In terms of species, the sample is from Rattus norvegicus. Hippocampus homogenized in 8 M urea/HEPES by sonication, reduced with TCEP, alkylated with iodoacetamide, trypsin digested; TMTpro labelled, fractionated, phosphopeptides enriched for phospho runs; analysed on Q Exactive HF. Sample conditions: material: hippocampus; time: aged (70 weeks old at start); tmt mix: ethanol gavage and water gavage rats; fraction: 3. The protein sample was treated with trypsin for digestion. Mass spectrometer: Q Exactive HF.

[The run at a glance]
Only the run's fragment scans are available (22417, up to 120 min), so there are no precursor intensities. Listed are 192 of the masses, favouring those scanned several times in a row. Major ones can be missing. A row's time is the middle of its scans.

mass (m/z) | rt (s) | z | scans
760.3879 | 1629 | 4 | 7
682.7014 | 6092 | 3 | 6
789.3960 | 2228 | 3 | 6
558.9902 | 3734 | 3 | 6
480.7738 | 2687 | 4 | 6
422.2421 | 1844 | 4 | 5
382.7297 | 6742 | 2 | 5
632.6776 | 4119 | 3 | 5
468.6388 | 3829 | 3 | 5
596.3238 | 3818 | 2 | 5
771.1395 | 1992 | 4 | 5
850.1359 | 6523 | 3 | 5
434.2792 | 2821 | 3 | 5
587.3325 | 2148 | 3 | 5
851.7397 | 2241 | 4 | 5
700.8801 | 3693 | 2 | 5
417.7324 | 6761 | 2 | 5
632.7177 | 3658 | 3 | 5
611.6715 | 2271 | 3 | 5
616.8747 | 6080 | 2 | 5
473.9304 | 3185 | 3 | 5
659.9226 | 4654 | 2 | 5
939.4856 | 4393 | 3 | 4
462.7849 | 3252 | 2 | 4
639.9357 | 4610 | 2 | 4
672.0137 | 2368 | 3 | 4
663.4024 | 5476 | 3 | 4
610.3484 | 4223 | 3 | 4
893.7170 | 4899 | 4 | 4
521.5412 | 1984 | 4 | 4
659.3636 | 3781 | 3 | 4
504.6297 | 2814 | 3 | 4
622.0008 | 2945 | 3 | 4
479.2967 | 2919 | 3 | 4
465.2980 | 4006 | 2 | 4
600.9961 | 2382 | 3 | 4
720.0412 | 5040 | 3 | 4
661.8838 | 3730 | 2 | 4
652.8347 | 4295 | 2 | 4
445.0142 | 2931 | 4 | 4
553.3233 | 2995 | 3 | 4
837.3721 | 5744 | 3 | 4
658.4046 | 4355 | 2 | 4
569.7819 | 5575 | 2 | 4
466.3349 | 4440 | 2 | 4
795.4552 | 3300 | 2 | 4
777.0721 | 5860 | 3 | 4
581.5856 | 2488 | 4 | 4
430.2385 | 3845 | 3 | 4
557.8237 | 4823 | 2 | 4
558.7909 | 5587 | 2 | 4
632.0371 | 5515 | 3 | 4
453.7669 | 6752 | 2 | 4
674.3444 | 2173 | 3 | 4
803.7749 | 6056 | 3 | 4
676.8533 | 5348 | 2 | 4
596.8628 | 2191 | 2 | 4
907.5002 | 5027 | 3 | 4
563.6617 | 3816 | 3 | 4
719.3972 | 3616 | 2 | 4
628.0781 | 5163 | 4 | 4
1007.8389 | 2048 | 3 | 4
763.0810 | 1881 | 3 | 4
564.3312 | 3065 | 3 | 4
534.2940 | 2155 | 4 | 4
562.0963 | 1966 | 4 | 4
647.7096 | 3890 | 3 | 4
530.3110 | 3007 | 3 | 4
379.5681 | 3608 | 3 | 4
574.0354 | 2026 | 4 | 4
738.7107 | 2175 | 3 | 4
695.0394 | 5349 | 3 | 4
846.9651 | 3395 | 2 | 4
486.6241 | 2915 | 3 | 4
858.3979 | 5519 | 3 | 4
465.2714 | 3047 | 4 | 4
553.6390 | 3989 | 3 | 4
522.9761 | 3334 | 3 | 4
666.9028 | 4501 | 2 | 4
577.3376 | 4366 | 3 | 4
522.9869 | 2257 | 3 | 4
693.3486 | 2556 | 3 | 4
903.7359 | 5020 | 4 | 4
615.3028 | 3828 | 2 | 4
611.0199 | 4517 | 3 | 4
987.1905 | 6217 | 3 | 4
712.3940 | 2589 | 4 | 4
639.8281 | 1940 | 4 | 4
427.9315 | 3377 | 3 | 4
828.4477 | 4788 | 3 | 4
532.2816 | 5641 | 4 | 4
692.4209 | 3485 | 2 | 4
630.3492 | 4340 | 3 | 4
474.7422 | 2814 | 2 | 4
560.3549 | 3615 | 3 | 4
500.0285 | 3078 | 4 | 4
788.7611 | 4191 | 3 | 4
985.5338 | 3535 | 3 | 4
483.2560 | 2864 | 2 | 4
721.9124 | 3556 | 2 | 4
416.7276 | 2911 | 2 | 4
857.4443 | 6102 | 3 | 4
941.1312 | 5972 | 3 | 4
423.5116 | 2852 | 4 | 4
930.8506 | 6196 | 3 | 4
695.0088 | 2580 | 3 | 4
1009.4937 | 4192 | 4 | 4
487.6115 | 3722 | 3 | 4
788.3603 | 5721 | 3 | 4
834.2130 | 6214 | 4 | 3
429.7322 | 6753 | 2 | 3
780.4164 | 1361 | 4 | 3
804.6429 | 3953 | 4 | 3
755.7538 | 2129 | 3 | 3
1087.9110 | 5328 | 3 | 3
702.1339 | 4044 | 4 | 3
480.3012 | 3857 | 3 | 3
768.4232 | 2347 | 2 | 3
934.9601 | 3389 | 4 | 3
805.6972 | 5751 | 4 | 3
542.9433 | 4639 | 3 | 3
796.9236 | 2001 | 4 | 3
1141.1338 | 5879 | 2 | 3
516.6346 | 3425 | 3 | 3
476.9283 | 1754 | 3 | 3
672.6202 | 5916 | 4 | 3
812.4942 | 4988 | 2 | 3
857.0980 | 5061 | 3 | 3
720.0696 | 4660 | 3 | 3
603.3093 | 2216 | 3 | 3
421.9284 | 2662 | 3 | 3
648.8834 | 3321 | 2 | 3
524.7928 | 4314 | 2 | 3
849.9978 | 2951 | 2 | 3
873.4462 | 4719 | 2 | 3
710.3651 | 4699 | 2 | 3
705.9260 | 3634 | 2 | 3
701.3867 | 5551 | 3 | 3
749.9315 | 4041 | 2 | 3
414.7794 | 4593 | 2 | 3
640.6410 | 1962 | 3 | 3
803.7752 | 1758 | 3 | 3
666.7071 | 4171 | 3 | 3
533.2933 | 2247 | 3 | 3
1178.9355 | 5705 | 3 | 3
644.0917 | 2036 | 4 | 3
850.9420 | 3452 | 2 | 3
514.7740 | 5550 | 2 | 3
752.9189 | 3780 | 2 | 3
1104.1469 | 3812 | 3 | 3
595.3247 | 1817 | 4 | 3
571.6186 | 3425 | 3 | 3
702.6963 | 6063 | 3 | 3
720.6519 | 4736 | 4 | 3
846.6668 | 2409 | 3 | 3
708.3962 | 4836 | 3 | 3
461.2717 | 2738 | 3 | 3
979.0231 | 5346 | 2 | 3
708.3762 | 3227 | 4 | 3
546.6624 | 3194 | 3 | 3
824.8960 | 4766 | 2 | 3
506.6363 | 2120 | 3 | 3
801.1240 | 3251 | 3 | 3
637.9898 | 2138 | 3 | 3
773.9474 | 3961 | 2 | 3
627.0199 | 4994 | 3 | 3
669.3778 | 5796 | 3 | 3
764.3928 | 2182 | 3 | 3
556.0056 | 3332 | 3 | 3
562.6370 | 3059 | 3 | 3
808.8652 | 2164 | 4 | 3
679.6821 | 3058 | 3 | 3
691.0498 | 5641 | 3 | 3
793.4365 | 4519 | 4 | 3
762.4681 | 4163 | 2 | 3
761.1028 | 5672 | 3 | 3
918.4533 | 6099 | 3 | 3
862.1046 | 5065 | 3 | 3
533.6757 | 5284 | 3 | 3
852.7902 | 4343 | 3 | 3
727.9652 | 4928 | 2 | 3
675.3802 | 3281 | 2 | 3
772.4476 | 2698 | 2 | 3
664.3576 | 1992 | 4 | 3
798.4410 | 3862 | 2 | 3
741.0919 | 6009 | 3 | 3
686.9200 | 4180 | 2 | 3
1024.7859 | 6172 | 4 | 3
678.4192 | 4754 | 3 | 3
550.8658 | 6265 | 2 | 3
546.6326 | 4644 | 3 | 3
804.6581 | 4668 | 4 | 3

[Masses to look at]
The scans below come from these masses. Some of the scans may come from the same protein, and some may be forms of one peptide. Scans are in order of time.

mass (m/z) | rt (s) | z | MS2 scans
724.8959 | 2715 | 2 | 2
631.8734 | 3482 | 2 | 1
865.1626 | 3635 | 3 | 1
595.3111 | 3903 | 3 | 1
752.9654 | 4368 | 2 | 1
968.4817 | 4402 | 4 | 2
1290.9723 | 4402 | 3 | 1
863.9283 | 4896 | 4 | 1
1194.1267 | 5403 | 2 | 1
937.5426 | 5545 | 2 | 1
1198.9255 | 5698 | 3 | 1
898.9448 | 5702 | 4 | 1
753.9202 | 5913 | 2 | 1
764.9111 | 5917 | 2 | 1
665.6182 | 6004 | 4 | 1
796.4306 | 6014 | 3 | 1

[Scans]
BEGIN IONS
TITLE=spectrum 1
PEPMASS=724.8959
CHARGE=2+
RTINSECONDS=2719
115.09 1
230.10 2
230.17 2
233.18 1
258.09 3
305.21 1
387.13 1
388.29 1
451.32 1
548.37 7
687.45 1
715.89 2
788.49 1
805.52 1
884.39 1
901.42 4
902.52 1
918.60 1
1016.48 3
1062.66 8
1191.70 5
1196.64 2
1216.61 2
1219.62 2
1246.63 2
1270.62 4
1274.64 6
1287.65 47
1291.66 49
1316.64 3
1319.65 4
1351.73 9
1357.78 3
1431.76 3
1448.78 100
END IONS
ID: [Acetyl]-MRNSSSVPPK[TMTpro]
Confidence: 35%
Other candidates: something unlisted 65%
Source protein: Zinc finger protein 438 (Zfp438, A0A8I5ZQC0), if the peptide is right
Fragment ions: 305.21: tag ion, 451.32: y1, 548.37: y2, 715.89: precursor-18(2+), 884.39: b8-17, 901.42: b8, 1448.78: precursor

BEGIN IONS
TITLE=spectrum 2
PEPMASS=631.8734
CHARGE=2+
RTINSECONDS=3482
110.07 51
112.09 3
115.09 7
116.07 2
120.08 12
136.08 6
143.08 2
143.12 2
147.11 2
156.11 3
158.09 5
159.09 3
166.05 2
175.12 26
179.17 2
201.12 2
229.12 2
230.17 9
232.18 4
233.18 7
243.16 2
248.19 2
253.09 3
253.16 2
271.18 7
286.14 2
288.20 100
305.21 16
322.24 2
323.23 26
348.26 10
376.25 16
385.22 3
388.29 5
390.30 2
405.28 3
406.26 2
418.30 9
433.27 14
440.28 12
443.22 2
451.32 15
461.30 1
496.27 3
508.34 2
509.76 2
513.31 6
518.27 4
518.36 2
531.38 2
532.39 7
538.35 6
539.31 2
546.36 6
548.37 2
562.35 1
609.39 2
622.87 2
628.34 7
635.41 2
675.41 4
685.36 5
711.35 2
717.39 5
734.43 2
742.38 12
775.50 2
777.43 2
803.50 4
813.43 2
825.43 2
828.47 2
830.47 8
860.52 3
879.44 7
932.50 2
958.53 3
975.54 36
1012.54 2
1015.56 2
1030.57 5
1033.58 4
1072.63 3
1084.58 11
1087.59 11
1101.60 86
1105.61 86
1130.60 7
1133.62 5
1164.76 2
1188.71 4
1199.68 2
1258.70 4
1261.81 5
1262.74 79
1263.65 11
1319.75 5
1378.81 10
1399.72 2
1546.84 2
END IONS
ID: [TMTpro]-QLSGLGDLR
Confidence: 99%
Source protein: Protein FAM81A (Fam81a, D4A7T8)
Fragment ions: 112.09: imm(R-17), 158.09: y1-17, 175.12: y1, 271.18: y2-17, 286.14: int. LGD, 288.20: y2, 305.21: tag ion, 385.22: y3-18, 405.28: a1, 433.27: b1, 443.22: y4-17, 518.36: a2, 546.36: b2, 622.87: precursor-18(2+), 717.39: y7, 775.50: a5, 803.50: b5, 830.47: y8, 860.52: b6, 975.54: b7, 1262.74: precursor

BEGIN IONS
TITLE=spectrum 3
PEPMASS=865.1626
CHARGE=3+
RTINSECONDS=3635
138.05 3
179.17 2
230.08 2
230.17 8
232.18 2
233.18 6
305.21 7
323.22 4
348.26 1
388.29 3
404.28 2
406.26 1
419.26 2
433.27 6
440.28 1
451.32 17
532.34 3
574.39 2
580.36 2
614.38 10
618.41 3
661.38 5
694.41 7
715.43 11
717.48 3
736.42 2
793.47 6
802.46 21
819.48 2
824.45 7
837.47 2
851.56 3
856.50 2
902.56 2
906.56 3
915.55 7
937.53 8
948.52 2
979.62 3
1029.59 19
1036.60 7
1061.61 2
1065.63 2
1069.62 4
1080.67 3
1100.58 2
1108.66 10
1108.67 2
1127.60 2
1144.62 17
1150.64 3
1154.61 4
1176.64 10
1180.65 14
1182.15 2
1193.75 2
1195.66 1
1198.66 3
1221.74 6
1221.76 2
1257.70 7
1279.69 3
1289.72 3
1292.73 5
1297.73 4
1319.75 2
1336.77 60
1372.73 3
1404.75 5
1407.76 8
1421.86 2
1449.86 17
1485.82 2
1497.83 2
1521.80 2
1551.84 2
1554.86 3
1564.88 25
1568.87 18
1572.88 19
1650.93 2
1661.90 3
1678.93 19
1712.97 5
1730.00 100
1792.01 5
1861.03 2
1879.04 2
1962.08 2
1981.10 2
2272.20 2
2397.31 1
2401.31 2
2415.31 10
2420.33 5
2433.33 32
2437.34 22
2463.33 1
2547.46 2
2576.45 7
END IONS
ID: [TMTpro]-NK[TMTpro]QELDIN[Deamidated]NISTYK[TMTpro]
Confidence: 98%
Source protein: Calbindin (Calb1, P07171)
Fragment ions: 305.21: tag ion, 419.26: b1, 451.32: y1, 614.38: y2, 715.43: y3, 802.46: y4, 851.56: b2, 915.55: y5, 979.62: b3, 1029.59: y6, 1080.67: a4, 1108.66: b4, 1127.60: y7-17, 1144.62: y7, 1193.75: a5, 1221.74: b5, 1257.70: y8, 1319.75: b6-17, 1336.77: b6, 1372.73: y9, 1421.86: a7, 1449.86: b7, 1485.82: y10, 1564.88: b8, 1650.93: a9, 1661.90: b9-17, 1678.93: b9, 1792.01: b10, 1861.03: b11-18, 1879.04: b11, 1962.08: b12-18

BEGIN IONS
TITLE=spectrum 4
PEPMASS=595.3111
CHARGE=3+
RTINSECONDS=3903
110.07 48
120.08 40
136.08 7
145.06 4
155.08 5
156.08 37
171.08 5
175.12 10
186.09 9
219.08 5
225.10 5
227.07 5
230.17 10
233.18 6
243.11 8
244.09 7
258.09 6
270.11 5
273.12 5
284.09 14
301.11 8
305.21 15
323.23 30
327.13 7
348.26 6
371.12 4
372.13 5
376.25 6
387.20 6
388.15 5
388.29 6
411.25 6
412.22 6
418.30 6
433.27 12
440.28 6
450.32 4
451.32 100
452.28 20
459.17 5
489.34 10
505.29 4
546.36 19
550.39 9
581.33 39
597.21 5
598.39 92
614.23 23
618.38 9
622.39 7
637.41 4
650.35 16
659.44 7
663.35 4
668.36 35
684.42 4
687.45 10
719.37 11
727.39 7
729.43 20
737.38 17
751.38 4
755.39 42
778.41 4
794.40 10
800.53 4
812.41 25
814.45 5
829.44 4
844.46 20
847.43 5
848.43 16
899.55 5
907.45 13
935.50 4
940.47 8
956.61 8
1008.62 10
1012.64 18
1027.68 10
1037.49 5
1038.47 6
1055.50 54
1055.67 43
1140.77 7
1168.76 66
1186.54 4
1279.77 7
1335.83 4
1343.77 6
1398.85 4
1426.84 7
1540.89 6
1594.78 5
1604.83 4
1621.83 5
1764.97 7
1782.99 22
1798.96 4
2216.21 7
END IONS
ID: [TMTpro]-FESSGQDMFK[TMTpro]
Confidence: 99%
Source protein: Thyroid hormone receptor interactor 11 (Trip11, A0A8I5ZKA2)
Fragment ions: 120.08: imm(F), 145.06: int. SG, 186.09: int. GQ, 244.09: int. QD, 273.12: int. SGQ, 301.11: int. GQD, 305.21: tag ion, 388.15: int. SGQD, 451.32: y1, 452.28: b1, 581.33: b2, 598.39: y2, 650.35: b3-18, 668.36: b3, 727.39: a4, 729.43: y3, 737.38: b4-18, 755.39: b4, 794.40: b5-18, 812.41: b5, 844.46: y4, 940.47: b6, 1037.49: b7-18, 1038.47: b7-17, 1055.50: b7, 1186.54: b8

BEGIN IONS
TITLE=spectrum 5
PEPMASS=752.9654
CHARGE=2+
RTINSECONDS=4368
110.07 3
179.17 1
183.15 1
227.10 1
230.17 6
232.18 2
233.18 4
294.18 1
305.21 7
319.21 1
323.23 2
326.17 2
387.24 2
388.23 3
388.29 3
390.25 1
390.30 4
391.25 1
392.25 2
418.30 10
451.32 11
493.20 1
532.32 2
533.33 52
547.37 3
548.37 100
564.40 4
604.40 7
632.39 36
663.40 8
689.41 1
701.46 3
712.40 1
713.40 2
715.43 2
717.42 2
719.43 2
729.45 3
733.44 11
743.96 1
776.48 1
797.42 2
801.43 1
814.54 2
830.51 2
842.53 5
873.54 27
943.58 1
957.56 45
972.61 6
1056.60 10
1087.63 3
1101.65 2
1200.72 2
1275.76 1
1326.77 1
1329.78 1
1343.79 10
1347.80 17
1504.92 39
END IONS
ID: [TMTpro]-LDVPLDPK[TMTpro]
Confidence: 99%
Source protein: Neuronal cell adhesion molecule (Nrcam, P97686)
Fragment ions: 305.21: tag ion, 326.17: int. PLD, 390.30: a1, 418.30: b1, 451.32: y1, 533.33: b2, 548.37: y2, 604.40: a3, 632.39: b3, 663.40: y3, 729.45: b4, 743.96: precursor-18(2+), 776.48: y4, 814.54: a5, 842.53: b5, 873.54: y5, 957.56: b6, 972.61: y6, 1087.63: y7, 1504.92: precursor

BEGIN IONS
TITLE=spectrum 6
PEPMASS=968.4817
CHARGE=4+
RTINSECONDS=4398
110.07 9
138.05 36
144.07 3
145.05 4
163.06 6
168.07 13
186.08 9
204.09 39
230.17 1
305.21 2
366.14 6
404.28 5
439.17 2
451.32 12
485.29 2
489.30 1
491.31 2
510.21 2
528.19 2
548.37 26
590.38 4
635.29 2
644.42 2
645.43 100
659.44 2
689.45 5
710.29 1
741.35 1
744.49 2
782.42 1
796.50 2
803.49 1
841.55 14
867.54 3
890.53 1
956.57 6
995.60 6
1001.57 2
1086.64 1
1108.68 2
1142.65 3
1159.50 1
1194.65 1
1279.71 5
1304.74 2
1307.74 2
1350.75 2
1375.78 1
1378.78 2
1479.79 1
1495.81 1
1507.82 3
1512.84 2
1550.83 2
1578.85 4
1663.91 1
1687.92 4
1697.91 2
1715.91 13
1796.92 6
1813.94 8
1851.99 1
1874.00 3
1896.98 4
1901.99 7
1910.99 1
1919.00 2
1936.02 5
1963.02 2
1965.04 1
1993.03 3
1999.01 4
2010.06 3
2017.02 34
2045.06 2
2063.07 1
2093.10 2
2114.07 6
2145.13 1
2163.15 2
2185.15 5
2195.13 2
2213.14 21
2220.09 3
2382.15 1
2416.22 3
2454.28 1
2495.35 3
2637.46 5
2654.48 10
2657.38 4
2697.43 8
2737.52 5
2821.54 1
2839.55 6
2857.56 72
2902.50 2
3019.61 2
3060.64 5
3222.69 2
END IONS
ID: [TMTpro]-VSVVN[Glycan:HexNAc2Hex5]STLAEAHWDPVPPK[TMTpro]
Confidence: 90%
Source protein: Neuronal cell adhesion molecule (Nrcam, P97686)
Fragment ions: 110.07: imm(H), 138.05: ox HexNAc fragment, 144.07: ox HexNAc fragment, 168.07: ox HexNAc-2H2O, 186.08: ox HexNAc-H2O, 204.09: ox HexNAc, 305.21: tag ion, 366.14: ox HexHexNAc, 404.28: b1, 439.17: int. HWD, 451.32: y1, 491.31: b2, 510.21: int. AHWD, 528.19: ox Hex2HexNAc, 548.37: y2, 590.38: b3, 645.43: y3, 689.45: b4, 744.49: y4, 803.49: b5, 841.55: y5, 890.53: b6, 956.57: y6, 1086.64: b8-18, 1142.65: y7, 1279.71: y8, 1304.74: b10, 1350.75: y9, 1375.78: b11, 1479.79: y10, 1495.81: b12-17, 1512.84: b12, 1550.83: y11, 1663.91: y12, 1796.92: b14-17, 1813.94: b14, 1851.99: y14, 1910.99: b15, 1993.03: b16-17, 2010.06: b16, 2654.48: Y0, 2857.56: Y1, 3060.64: Y2, 3222.69: Y3

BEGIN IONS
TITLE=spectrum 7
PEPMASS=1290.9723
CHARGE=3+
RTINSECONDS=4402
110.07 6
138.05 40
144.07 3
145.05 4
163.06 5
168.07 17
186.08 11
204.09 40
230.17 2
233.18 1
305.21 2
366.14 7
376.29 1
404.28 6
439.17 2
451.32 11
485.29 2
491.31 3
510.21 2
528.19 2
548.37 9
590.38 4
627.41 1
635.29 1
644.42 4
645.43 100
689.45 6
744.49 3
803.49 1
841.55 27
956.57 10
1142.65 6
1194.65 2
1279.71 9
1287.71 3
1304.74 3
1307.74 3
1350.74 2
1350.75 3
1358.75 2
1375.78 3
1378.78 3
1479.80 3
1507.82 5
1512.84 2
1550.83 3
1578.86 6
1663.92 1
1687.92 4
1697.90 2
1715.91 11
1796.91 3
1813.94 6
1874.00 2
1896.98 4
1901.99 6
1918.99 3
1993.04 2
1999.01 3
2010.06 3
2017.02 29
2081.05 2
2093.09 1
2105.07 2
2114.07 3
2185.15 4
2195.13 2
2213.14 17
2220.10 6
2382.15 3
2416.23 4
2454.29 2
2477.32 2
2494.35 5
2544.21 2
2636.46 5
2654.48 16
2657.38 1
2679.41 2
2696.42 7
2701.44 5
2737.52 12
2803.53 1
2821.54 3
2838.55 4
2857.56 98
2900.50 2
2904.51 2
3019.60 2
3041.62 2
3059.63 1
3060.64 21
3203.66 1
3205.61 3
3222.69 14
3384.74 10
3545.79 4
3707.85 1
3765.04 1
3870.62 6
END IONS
ID: [TMTpro]-VSVVN[Glycan:HexNAc2Hex5]STLAEAHWDPVPPK[TMTpro]
Confidence: 90%
Source protein: Neuronal cell adhesion molecule (Nrcam, P97686)
Fragment ions: 110.07: imm(H), 138.05: ox HexNAc fragment, 144.07: ox HexNAc fragment, 168.07: ox HexNAc-2H2O, 186.08: ox HexNAc-H2O, 204.09: ox HexNAc, 305.21: tag ion, 366.14: ox HexHexNAc, 376.29: a1, 404.28: b1, 439.17: int. HWD, 451.32: y1, 491.31: b2, 510.21: int. AHWD, 528.19: ox Hex2HexNAc, 548.37: y2, 590.38: b3, 627.41: y3-18, 645.43: y3, 689.45: b4, 744.49: y4, 803.49: b5, 841.55: y5, 956.57: y6, 1142.65: y7, 1279.71: y8, 1287.71: b10-17, 1304.74: b10, 1350.75: y9, 1358.75: b11-17, 1375.78: b11, 1479.80: y10, 1512.84: b12, 1550.83: y11, 1663.92: y12, 1796.91: b14-17, 1813.94: b14, 1993.04: b16-17, 2010.06: b16, 2654.48: Y0, 2857.56: Y1, 3060.64: Y2, 3222.69: Y3, 3384.74: Y4

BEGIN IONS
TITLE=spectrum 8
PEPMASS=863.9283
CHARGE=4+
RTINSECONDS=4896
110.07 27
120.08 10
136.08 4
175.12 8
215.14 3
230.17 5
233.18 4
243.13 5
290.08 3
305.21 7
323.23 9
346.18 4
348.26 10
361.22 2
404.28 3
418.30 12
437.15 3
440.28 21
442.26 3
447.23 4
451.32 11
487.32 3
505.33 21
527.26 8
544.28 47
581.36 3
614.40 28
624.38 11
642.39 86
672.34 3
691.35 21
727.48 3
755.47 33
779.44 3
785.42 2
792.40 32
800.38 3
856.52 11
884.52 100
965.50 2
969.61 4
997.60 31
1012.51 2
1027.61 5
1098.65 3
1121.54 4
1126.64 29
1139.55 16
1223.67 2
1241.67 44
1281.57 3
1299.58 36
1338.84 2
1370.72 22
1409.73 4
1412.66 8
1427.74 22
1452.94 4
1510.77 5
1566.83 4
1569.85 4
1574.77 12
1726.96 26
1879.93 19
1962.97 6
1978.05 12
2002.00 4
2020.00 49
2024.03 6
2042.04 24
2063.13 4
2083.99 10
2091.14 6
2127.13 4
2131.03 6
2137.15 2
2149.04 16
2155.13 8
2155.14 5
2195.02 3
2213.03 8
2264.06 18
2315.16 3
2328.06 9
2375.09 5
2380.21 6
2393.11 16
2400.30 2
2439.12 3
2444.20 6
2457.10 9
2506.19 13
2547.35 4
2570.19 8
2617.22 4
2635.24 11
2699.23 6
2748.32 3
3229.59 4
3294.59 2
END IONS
ID: none found

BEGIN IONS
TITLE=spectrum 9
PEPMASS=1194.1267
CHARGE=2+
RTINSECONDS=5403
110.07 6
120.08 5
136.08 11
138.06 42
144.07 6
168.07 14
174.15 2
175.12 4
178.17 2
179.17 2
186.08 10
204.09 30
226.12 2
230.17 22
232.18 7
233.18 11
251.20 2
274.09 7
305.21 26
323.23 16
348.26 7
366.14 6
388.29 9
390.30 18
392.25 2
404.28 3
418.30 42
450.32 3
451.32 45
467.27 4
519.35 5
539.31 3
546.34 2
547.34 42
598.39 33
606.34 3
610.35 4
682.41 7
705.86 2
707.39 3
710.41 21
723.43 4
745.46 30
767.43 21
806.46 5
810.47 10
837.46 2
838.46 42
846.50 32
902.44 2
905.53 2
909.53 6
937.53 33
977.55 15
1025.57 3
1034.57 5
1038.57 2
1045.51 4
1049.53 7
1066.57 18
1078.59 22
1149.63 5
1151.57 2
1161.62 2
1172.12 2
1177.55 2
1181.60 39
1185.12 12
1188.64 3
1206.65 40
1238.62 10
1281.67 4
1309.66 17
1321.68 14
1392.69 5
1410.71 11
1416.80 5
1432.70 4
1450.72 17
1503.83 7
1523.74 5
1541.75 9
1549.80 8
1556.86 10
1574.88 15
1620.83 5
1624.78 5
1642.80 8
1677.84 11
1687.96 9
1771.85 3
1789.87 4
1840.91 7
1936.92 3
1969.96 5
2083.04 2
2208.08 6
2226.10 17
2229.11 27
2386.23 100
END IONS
ID: [TMTpro]-IEYGAVEDGATMTFFK[TMTpro]
Confidence: 99%
Source protein: Glutamate receptor ionotropic, kainate 2 (Grik2, P42260)
Fragment ions: 120.08: imm(F), 136.08: imm(Y), 305.21: tag ion, 390.30: a1, 418.30: b1, 451.32: y1, 519.35: a2, 547.34: b2, 598.39: y2, 682.41: a3, 710.41: b3, 745.46: y3, 767.43: b4, 810.47: a5, 838.46: b5, 846.50: y4, 909.53: a6, 937.53: b6, 977.55: y5, 1038.57: a7, 1066.57: b7, 1078.59: y6, 1149.63: y7, 1181.60: b8, 1185.12: precursor-18(2+), 1188.64: y8-18, 1206.65: y8, 1238.62: b9, 1281.67: a10, 1309.66: b10, 1321.68: y9, 1392.69: b11-18, 1410.71: b11, 1432.70: y10-18, 1450.72: y10, 1523.74: b12-18, 1541.75: b12, 1549.80: y11, 1620.83: y12, 1624.78: b13-18, 1642.80: b13, 1677.84: y13, 1771.85: b14-18, 1789.87: b14, 1840.91: y14, 1936.92: b15, 1969.96: y15

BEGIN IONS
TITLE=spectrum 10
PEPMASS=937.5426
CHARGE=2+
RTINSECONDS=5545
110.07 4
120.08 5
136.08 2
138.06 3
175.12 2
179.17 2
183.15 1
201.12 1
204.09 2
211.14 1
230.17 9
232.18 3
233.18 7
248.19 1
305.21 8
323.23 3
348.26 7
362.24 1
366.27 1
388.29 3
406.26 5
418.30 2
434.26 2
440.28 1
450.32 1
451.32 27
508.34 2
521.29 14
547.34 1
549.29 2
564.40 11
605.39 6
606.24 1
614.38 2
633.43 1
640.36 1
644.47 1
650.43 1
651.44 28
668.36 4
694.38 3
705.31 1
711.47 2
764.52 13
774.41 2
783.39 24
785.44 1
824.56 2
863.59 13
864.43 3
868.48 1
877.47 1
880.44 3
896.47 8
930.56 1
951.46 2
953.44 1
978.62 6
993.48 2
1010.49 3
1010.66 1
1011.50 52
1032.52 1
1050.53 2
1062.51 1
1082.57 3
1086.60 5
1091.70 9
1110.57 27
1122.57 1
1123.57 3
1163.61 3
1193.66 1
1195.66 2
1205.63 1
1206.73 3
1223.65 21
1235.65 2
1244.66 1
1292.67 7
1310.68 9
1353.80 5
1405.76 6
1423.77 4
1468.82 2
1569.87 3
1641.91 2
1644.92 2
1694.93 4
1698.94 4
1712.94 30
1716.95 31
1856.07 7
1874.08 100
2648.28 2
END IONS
ID: [TMTpro]-TDFDLDVISLK[TMTpro]
Confidence: 99%
Source protein: Glutamate receptor ionotropic, kainate 2 (Grik2, P42260)
Fragment ions: 120.08: imm(F), 201.12: int. IS, 305.21: tag ion, 406.26: b1, 451.32: y1, 521.29: b2, 564.40: y2, 633.43: y3-18, 640.36: a3, 651.44: y3, 668.36: b3, 764.52: y4, 783.39: b4, 863.59: y5, 868.48: a5, 896.47: b5, 978.62: y6, 993.48: b6-18, 1011.50: b6, 1082.57: a7, 1091.70: y7, 1110.57: b7, 1195.66: a8, 1205.63: b8-18, 1206.73: y8, 1223.65: b8, 1292.67: b9-18, 1310.68: b9, 1353.80: y9, 1405.76: b10-18, 1423.77: b10, 1468.82: y10, 1874.08: precursor

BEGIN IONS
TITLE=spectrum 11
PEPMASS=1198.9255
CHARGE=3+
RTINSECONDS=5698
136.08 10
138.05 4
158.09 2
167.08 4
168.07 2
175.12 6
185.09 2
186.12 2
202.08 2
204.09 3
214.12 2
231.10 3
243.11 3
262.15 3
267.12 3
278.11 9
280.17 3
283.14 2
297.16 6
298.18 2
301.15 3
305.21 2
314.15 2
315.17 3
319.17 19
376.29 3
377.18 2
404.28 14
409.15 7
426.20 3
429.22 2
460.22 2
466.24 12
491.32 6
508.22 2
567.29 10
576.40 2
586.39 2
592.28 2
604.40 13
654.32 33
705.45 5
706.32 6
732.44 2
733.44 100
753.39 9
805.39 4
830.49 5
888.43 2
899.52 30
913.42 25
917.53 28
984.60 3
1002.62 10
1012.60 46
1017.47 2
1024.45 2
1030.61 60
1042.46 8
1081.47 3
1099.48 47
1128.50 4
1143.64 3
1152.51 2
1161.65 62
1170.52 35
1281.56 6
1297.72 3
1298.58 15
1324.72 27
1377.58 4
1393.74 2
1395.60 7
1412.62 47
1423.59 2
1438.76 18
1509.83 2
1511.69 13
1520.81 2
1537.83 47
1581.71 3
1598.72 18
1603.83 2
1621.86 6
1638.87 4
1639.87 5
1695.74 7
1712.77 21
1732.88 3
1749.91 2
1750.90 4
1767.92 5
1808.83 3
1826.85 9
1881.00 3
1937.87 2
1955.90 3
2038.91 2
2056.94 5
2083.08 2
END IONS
ID: [TMTpro]-VSLEPSIMYNVTELNSVNQAGEC[Carbamidomethyl]VSTFGSR picked at isotope +2
Confidence: 99%
Source protein: Trafficking protein particle complex subunit 13 (Trappc13, Q5M887)
Fragment ions: 136.08: imm(Y), 158.09: y1-17, 167.08: int. PS-18, 175.12: y1, 185.09: int. PS, 186.12: int. NV-28, 202.08: int. NS, 214.12: int. NV, 231.10: int. TE, 243.11: int. NQ, 262.15: y2, 278.11: int. YN, 280.17: int. PSI-18, 297.16: int. NVT-18, 298.18: int. PSI, 305.21: tag ion, 314.15: int. NQA, 315.17: int. NVT, 319.17: y3, 376.29: a1, 377.18: int. YNV, 404.28: b1, 409.15: int. MYN, 429.22: int. PSIM, 466.24: y4, 491.32: b2, 508.22: int. MYNV, 567.29: y5, 576.40: a3, 586.39: b3-18, 592.28: int. PSIMY, 604.40: b3, 654.32: y6, 705.45: a4, 706.32: int. PSIMYN, 733.44: b4, 753.39: y7, 830.49: b5, 899.52: b6-18, 913.42: y8, 917.53: b6, 1002.62: a7, 1012.60: b7-18, 1024.45: y9-18, 1030.61: b7, 1042.46: y9, 1081.47: y10-18, 1099.48: y10, 1143.64: b8-18, 1152.51: y11-18, 1161.65: b8, 1170.52: y11, 1281.56: y12-17, 1298.58: y12, 1324.72: b9, 1395.60: y13-17, 1412.62: y13, 1438.76: b10, 1509.83: a11, 1511.69: y14, 1520.81: b11-17, 1537.83: b11, 1581.71: y15-17, 1598.72: y15, 1621.86: b12-17, 1638.87: b12, 1639.87: b12+i, 1695.74: y16-17, 1712.77: y16, 1749.91: b13-18, 1750.90: b13-17, 1767.92: b13, 1808.83: y17-17, 1881.00: b14, 1937.87: y18-17, 2038.91: y19-17

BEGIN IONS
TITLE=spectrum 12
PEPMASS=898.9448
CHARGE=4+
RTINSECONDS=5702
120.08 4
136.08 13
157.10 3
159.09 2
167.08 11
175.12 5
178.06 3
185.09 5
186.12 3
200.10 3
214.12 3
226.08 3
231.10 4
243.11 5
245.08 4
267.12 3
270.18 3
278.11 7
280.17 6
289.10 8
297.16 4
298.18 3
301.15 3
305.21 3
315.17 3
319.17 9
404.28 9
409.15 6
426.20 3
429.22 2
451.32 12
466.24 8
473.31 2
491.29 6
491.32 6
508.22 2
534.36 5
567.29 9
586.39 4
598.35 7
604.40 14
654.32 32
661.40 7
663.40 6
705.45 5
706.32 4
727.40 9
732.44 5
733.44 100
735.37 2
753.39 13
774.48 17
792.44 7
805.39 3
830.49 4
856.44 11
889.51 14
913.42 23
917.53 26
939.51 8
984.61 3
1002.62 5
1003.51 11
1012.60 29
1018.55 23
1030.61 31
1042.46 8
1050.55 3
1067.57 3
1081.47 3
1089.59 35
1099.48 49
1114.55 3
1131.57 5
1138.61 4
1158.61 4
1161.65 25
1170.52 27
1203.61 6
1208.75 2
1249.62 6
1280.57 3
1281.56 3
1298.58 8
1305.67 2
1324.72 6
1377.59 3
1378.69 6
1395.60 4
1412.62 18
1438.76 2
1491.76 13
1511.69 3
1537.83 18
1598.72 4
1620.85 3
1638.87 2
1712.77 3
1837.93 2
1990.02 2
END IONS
ID: [TMTpro]-VSLEPSIMYNVTELNSVNQAGEC[Carbamidomethyl]VSTFGSR
Confidence: 99%
Source protein: Trafficking protein particle complex subunit 13 (Trappc13, Q5M887)
Fragment ions: 120.08: imm(F), 136.08: imm(Y), 157.10: int. PS-28, 167.08: int. PS-18, 175.12: y1, 185.09: int. PS, 186.12: int. NV-28, 200.10: int. QA, 214.12: int. NV, 231.10: int. TE, 243.11: int. NQ, 278.11: int. YN, 280.17: int. PSI-18, 297.16: int. NVT-18, 298.18: int. PSI, 305.21: tag ion, 315.17: int. NVT, 319.17: y3, 404.28: b1, 409.15: int. MYN, 429.22: int. PSIM, 466.24: y4, 473.31: b2-18, 491.32: b2, 508.22: int. MYNV, 567.29: y5, 586.39: b3-18, 604.40: b3, 654.32: y6, 705.45: a4, 706.32: int. PSIMYN, 733.44: b4, 753.39: y7, 830.49: b5, 913.42: y8, 917.53: b6, 1002.62: a7, 1012.60: b7-18, 1030.61: b7, 1042.46: y9, 1081.47: y10-18, 1099.48: y10, 1161.65: b8, 1170.52: y11, 1280.57: y12-18, 1281.56: y12-17, 1298.58: y12, 1324.72: b9, 1395.60: y13-17, 1412.62: y13, 1438.76: b10, 1511.69: y14, 1537.83: b11, 1598.72: y15, 1620.85: b12-18, 1638.87: b12, 1712.77: y16
Probable co-eluting peptide: [TMTpro]-WLGLDEAC[Carbamidomethyl]QLAQFEEM[Oxidation]K[TMTpro] [z=3] - 451.32: y1, 598.35: y2, 661.40: b3, 727.40: y3, 774.48: b4, 856.44: y4, 889.51: b5, 1003.51: y5, 1018.55: b6, 1089.59: b7, 1131.57: y6, 1249.62: b8

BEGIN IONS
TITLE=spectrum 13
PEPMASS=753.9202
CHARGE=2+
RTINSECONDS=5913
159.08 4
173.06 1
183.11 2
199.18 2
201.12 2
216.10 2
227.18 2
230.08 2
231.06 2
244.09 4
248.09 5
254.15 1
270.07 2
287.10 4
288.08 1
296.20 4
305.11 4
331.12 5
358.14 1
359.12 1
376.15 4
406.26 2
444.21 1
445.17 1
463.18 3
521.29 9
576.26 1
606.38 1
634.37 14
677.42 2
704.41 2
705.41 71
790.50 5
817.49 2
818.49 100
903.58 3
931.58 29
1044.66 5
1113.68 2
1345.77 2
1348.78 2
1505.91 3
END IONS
ID: [TMTpro]-TDLALILSAGDN
Confidence: 99%
Source protein: Calbindin (Calb1, P07171)
Fragment ions: 159.08: int. SA, 173.06: int. GD, 183.11: int. LS-18, 199.18: int. LI-28, 201.12: int. LS, 216.10: int. SAG, 227.18: int. LI, 230.08: y2-18, 231.06: y2-17, 244.09: int. AGD, 248.09: y2, 287.10: y3-18, 288.08: y3-17, 305.11: y3, 331.12: int. SAGD, 358.14: y4-18, 359.12: y4-17, 376.15: y4, 406.26: b1, 445.17: y5-18, 463.18: y5, 521.29: b2, 576.26: y6, 606.38: a3, 634.37: b3, 677.42: a4, 705.41: b4, 790.50: a5, 818.49: b5, 903.58: a6, 931.58: b6, 1044.66: b7, 1113.68: b8-18

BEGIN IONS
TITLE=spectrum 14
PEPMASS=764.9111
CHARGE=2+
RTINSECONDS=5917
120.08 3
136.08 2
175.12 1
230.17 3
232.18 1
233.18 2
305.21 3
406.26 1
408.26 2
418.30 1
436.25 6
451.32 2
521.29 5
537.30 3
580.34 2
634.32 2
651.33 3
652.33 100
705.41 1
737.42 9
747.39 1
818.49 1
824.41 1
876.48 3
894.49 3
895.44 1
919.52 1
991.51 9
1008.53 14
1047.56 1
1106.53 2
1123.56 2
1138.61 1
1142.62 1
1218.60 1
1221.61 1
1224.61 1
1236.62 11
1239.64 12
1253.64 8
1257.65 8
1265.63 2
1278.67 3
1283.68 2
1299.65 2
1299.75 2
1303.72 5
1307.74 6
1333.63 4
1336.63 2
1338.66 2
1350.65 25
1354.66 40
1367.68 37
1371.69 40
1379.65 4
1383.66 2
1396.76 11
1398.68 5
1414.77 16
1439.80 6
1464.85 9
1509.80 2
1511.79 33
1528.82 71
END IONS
ID: [TMTpro]-TDLALILSAGDN with a sodium ion in place of a proton (+21.982 Da) (unlocalised)
Confidence: 40%
Other candidates: something unlisted 60%
Source protein: Calbindin (Calb1, P07171), if the peptide is right
Fragment ions: 305.21: tag ion, 406.26: b1, 521.29: b2, 705.41: b4, 818.49: b5, 824.41: y8, 895.44: y9, 991.51: y10-17, 1008.53: y10, 1106.53: y11-17, 1123.56: y11, 1396.76: b11, 1528.82: precursor

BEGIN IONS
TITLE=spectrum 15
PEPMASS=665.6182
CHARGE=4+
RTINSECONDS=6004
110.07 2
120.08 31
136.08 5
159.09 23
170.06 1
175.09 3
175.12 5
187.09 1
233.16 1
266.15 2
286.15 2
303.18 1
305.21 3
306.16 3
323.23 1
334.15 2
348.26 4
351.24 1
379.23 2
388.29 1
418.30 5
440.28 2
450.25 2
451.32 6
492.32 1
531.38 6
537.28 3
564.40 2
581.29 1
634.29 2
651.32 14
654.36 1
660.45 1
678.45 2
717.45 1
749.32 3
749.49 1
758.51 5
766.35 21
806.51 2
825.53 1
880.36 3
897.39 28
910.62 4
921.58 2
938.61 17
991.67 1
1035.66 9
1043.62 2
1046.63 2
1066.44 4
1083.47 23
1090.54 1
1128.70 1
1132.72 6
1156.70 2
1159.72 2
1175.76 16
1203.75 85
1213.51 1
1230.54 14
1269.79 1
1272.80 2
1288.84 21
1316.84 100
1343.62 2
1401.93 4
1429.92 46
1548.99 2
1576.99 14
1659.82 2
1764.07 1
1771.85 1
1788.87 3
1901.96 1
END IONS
ID: [TMTpro]-RPPIGLPPAIIFWMDNSFQR
Confidence: 99%
Source protein: Neuronal cell adhesion molecule (Nrcam, P97686)
Fragment ions: 120.08: imm(F), 159.09: imm(W), 175.12: y1, 266.15: int. PPA, 286.15: y2-17, 303.18: y2, 305.21: tag ion, 306.16: int. FW-28, 334.15: int. FW, 379.23: int. LPPA, 450.25: y3, 492.32: int. PPAII, 537.28: y4, 634.29: y5-17, 651.32: y5, 749.32: y6-17, 766.35: y6, 825.53: b5, 880.36: y7-17, 897.39: y7, 910.62: a6, 921.58: b6-17, 938.61: b6, 1035.66: b7, 1066.44: y8-17, 1083.47: y8, 1132.72: b8, 1175.76: a9, 1203.75: b9, 1213.51: y9-17, 1230.54: y9, 1288.84: a10, 1316.84: b10, 1343.62: y10, 1401.93: a11, 1429.92: b11, 1548.99: a12, 1576.99: b12

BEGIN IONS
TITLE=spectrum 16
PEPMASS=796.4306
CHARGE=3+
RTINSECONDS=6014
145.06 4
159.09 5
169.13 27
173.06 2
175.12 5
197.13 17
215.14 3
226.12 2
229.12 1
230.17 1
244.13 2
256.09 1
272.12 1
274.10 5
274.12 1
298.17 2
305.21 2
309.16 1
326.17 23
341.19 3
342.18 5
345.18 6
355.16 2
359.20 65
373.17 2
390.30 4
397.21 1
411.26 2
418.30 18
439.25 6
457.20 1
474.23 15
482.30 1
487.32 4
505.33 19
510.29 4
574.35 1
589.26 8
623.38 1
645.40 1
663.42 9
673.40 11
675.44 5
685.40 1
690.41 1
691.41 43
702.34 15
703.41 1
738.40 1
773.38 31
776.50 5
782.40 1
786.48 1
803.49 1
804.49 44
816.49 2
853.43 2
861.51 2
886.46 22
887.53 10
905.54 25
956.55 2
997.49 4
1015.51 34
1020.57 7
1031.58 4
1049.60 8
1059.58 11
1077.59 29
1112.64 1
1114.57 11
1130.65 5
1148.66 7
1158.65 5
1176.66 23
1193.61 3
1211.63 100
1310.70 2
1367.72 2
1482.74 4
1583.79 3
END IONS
ID: [TMTpro]-ISWLTN[Deamidated]GVPVEIALDDPSR
Confidence: 99%
Source protein: Neuronal cell adhesion molecule (Nrcam, P97686)
Fragment ions: 145.06: int. N[Deamidated]G-28, 159.09: imm(W), 169.13: int. VP-28, 173.06: int. N[Deamidated]G, 175.12: y1, 197.13: int. VP, 215.14: int. LT, 229.12: int. VE, 256.09: int. TN[Deamidated]G-18, 272.12: int. N[Deamidated]GV, 274.10: int. TN[Deamidated]G, 274.12: int. SW, 305.21: tag ion, 326.17: int. PVE, 341.19: y3-18, 342.18: y3-17, 359.20: y3, 373.17: int. TN[Deamidated]GV, 390.30: a1, 418.30: b1, 439.25: int. PVEI, 457.20: y4-17, 474.23: y4, 487.32: b2-18, 505.33: b2, 510.29: int. PVEIA, 589.26: y5, 623.38: int. PVEIAL, 663.42: a3, 673.40: b3-18, 691.41: b3, 702.34: y6, 773.38: y7, 776.50: a4, 786.48: b4-18, 804.49: b4, 886.46: y8, 887.53: b5-18, 905.54: b5, 997.49: y9-18, 1015.51: y9, 1020.57: b6, 1049.60: a7, 1059.58: b7-18, 1077.59: b7, 1114.57: y10, 1148.66: a8, 1158.65: b8-18, 1176.66: b8, 1193.61: y11-18, 1211.63: y11, 1310.70: y12, 1367.72: y13, 1482.74: y14, 1583.79: y15

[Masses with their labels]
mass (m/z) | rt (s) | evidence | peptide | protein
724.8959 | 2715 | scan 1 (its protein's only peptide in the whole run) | [Acetyl]-MRNSSSVPPK[TMTpro] (only a guess) | Zfp438, if the peptide is right (rests on one peptide)
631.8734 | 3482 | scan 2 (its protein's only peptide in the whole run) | [TMTpro]-QLSGLGDLR | Fam81a (rests on one peptide)
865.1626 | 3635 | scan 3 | [TMTpro]-NK[TMTpro]QELDIN[Deamidated]NISTYK[TMTpro] | Calb1
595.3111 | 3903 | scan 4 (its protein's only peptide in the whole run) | [TMTpro]-FESSGQDMFK[TMTpro] | Trip11 (rests on one peptide)
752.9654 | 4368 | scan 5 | [TMTpro]-LDVPLDPK[TMTpro] | Nrcam
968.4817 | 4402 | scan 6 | [TMTpro]-VSVVN[Glycan:HexNAc2Hex5]STLAEAHWDPVPPK[TMTpro] | Nrcam
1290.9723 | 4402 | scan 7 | [TMTpro]-VSVVN[Glycan:HexNAc2Hex5]STLAEAHWDPVPPK[TMTpro] | Nrcam
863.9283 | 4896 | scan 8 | unassigned | -
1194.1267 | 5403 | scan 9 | [TMTpro]-IEYGAVEDGATMTFFK[TMTpro] | Grik2
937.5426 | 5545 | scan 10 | [TMTpro]-TDFDLDVISLK[TMTpro] | Grik2
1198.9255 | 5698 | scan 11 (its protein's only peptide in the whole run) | [TMTpro]-VSLEPSIMYNVTELNSVNQAGEC[Carbamidomethyl]VSTFGSR picked at isotope +2 | Trappc13 (rests on one peptide)
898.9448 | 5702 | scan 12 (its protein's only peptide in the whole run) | [TMTpro]-VSLEPSIMYNVTELNSVNQAGEC[Carbamidomethyl]VSTFGSR | Trappc13 (rests on one peptide)
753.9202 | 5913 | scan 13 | [TMTpro]-TDLALILSAGDN | Calb1
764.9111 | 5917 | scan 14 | [TMTpro]-TDLALILSAGDN, carrying a sodium ion in place of a proton (+21.982 Da) at an undetermined site (only a guess) | Calb1, if the peptide is right
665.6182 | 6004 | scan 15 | [TMTpro]-RPPIGLPPAIIFWMDNSFQR | Nrcam
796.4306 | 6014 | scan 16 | [TMTpro]-ISWLTN[Deamidated]GVPVEIALDDPSR | Nrcam

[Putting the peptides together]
- Scans 3 and 13: 2 peptides of Calbindin (Calb1, P07171). These scans cover residues 222-235 and 250-261 of its 261 residues. Scan 14 may belong here too.
- Scans 5, 6, 7, 15 and 16: 4 peptides of Neuronal cell adhesion molecule (Nrcam, P97686). These scans cover residues 30-37, 168-187, 392-410 and 854-872 of its 1214 residues.
- Scans 9 and 10: 2 peptides of Glutamate receptor ionotropic, kainate 2 (Grik2, P42260). These scans cover residues 385-395 and 680-695 of its 908 residues.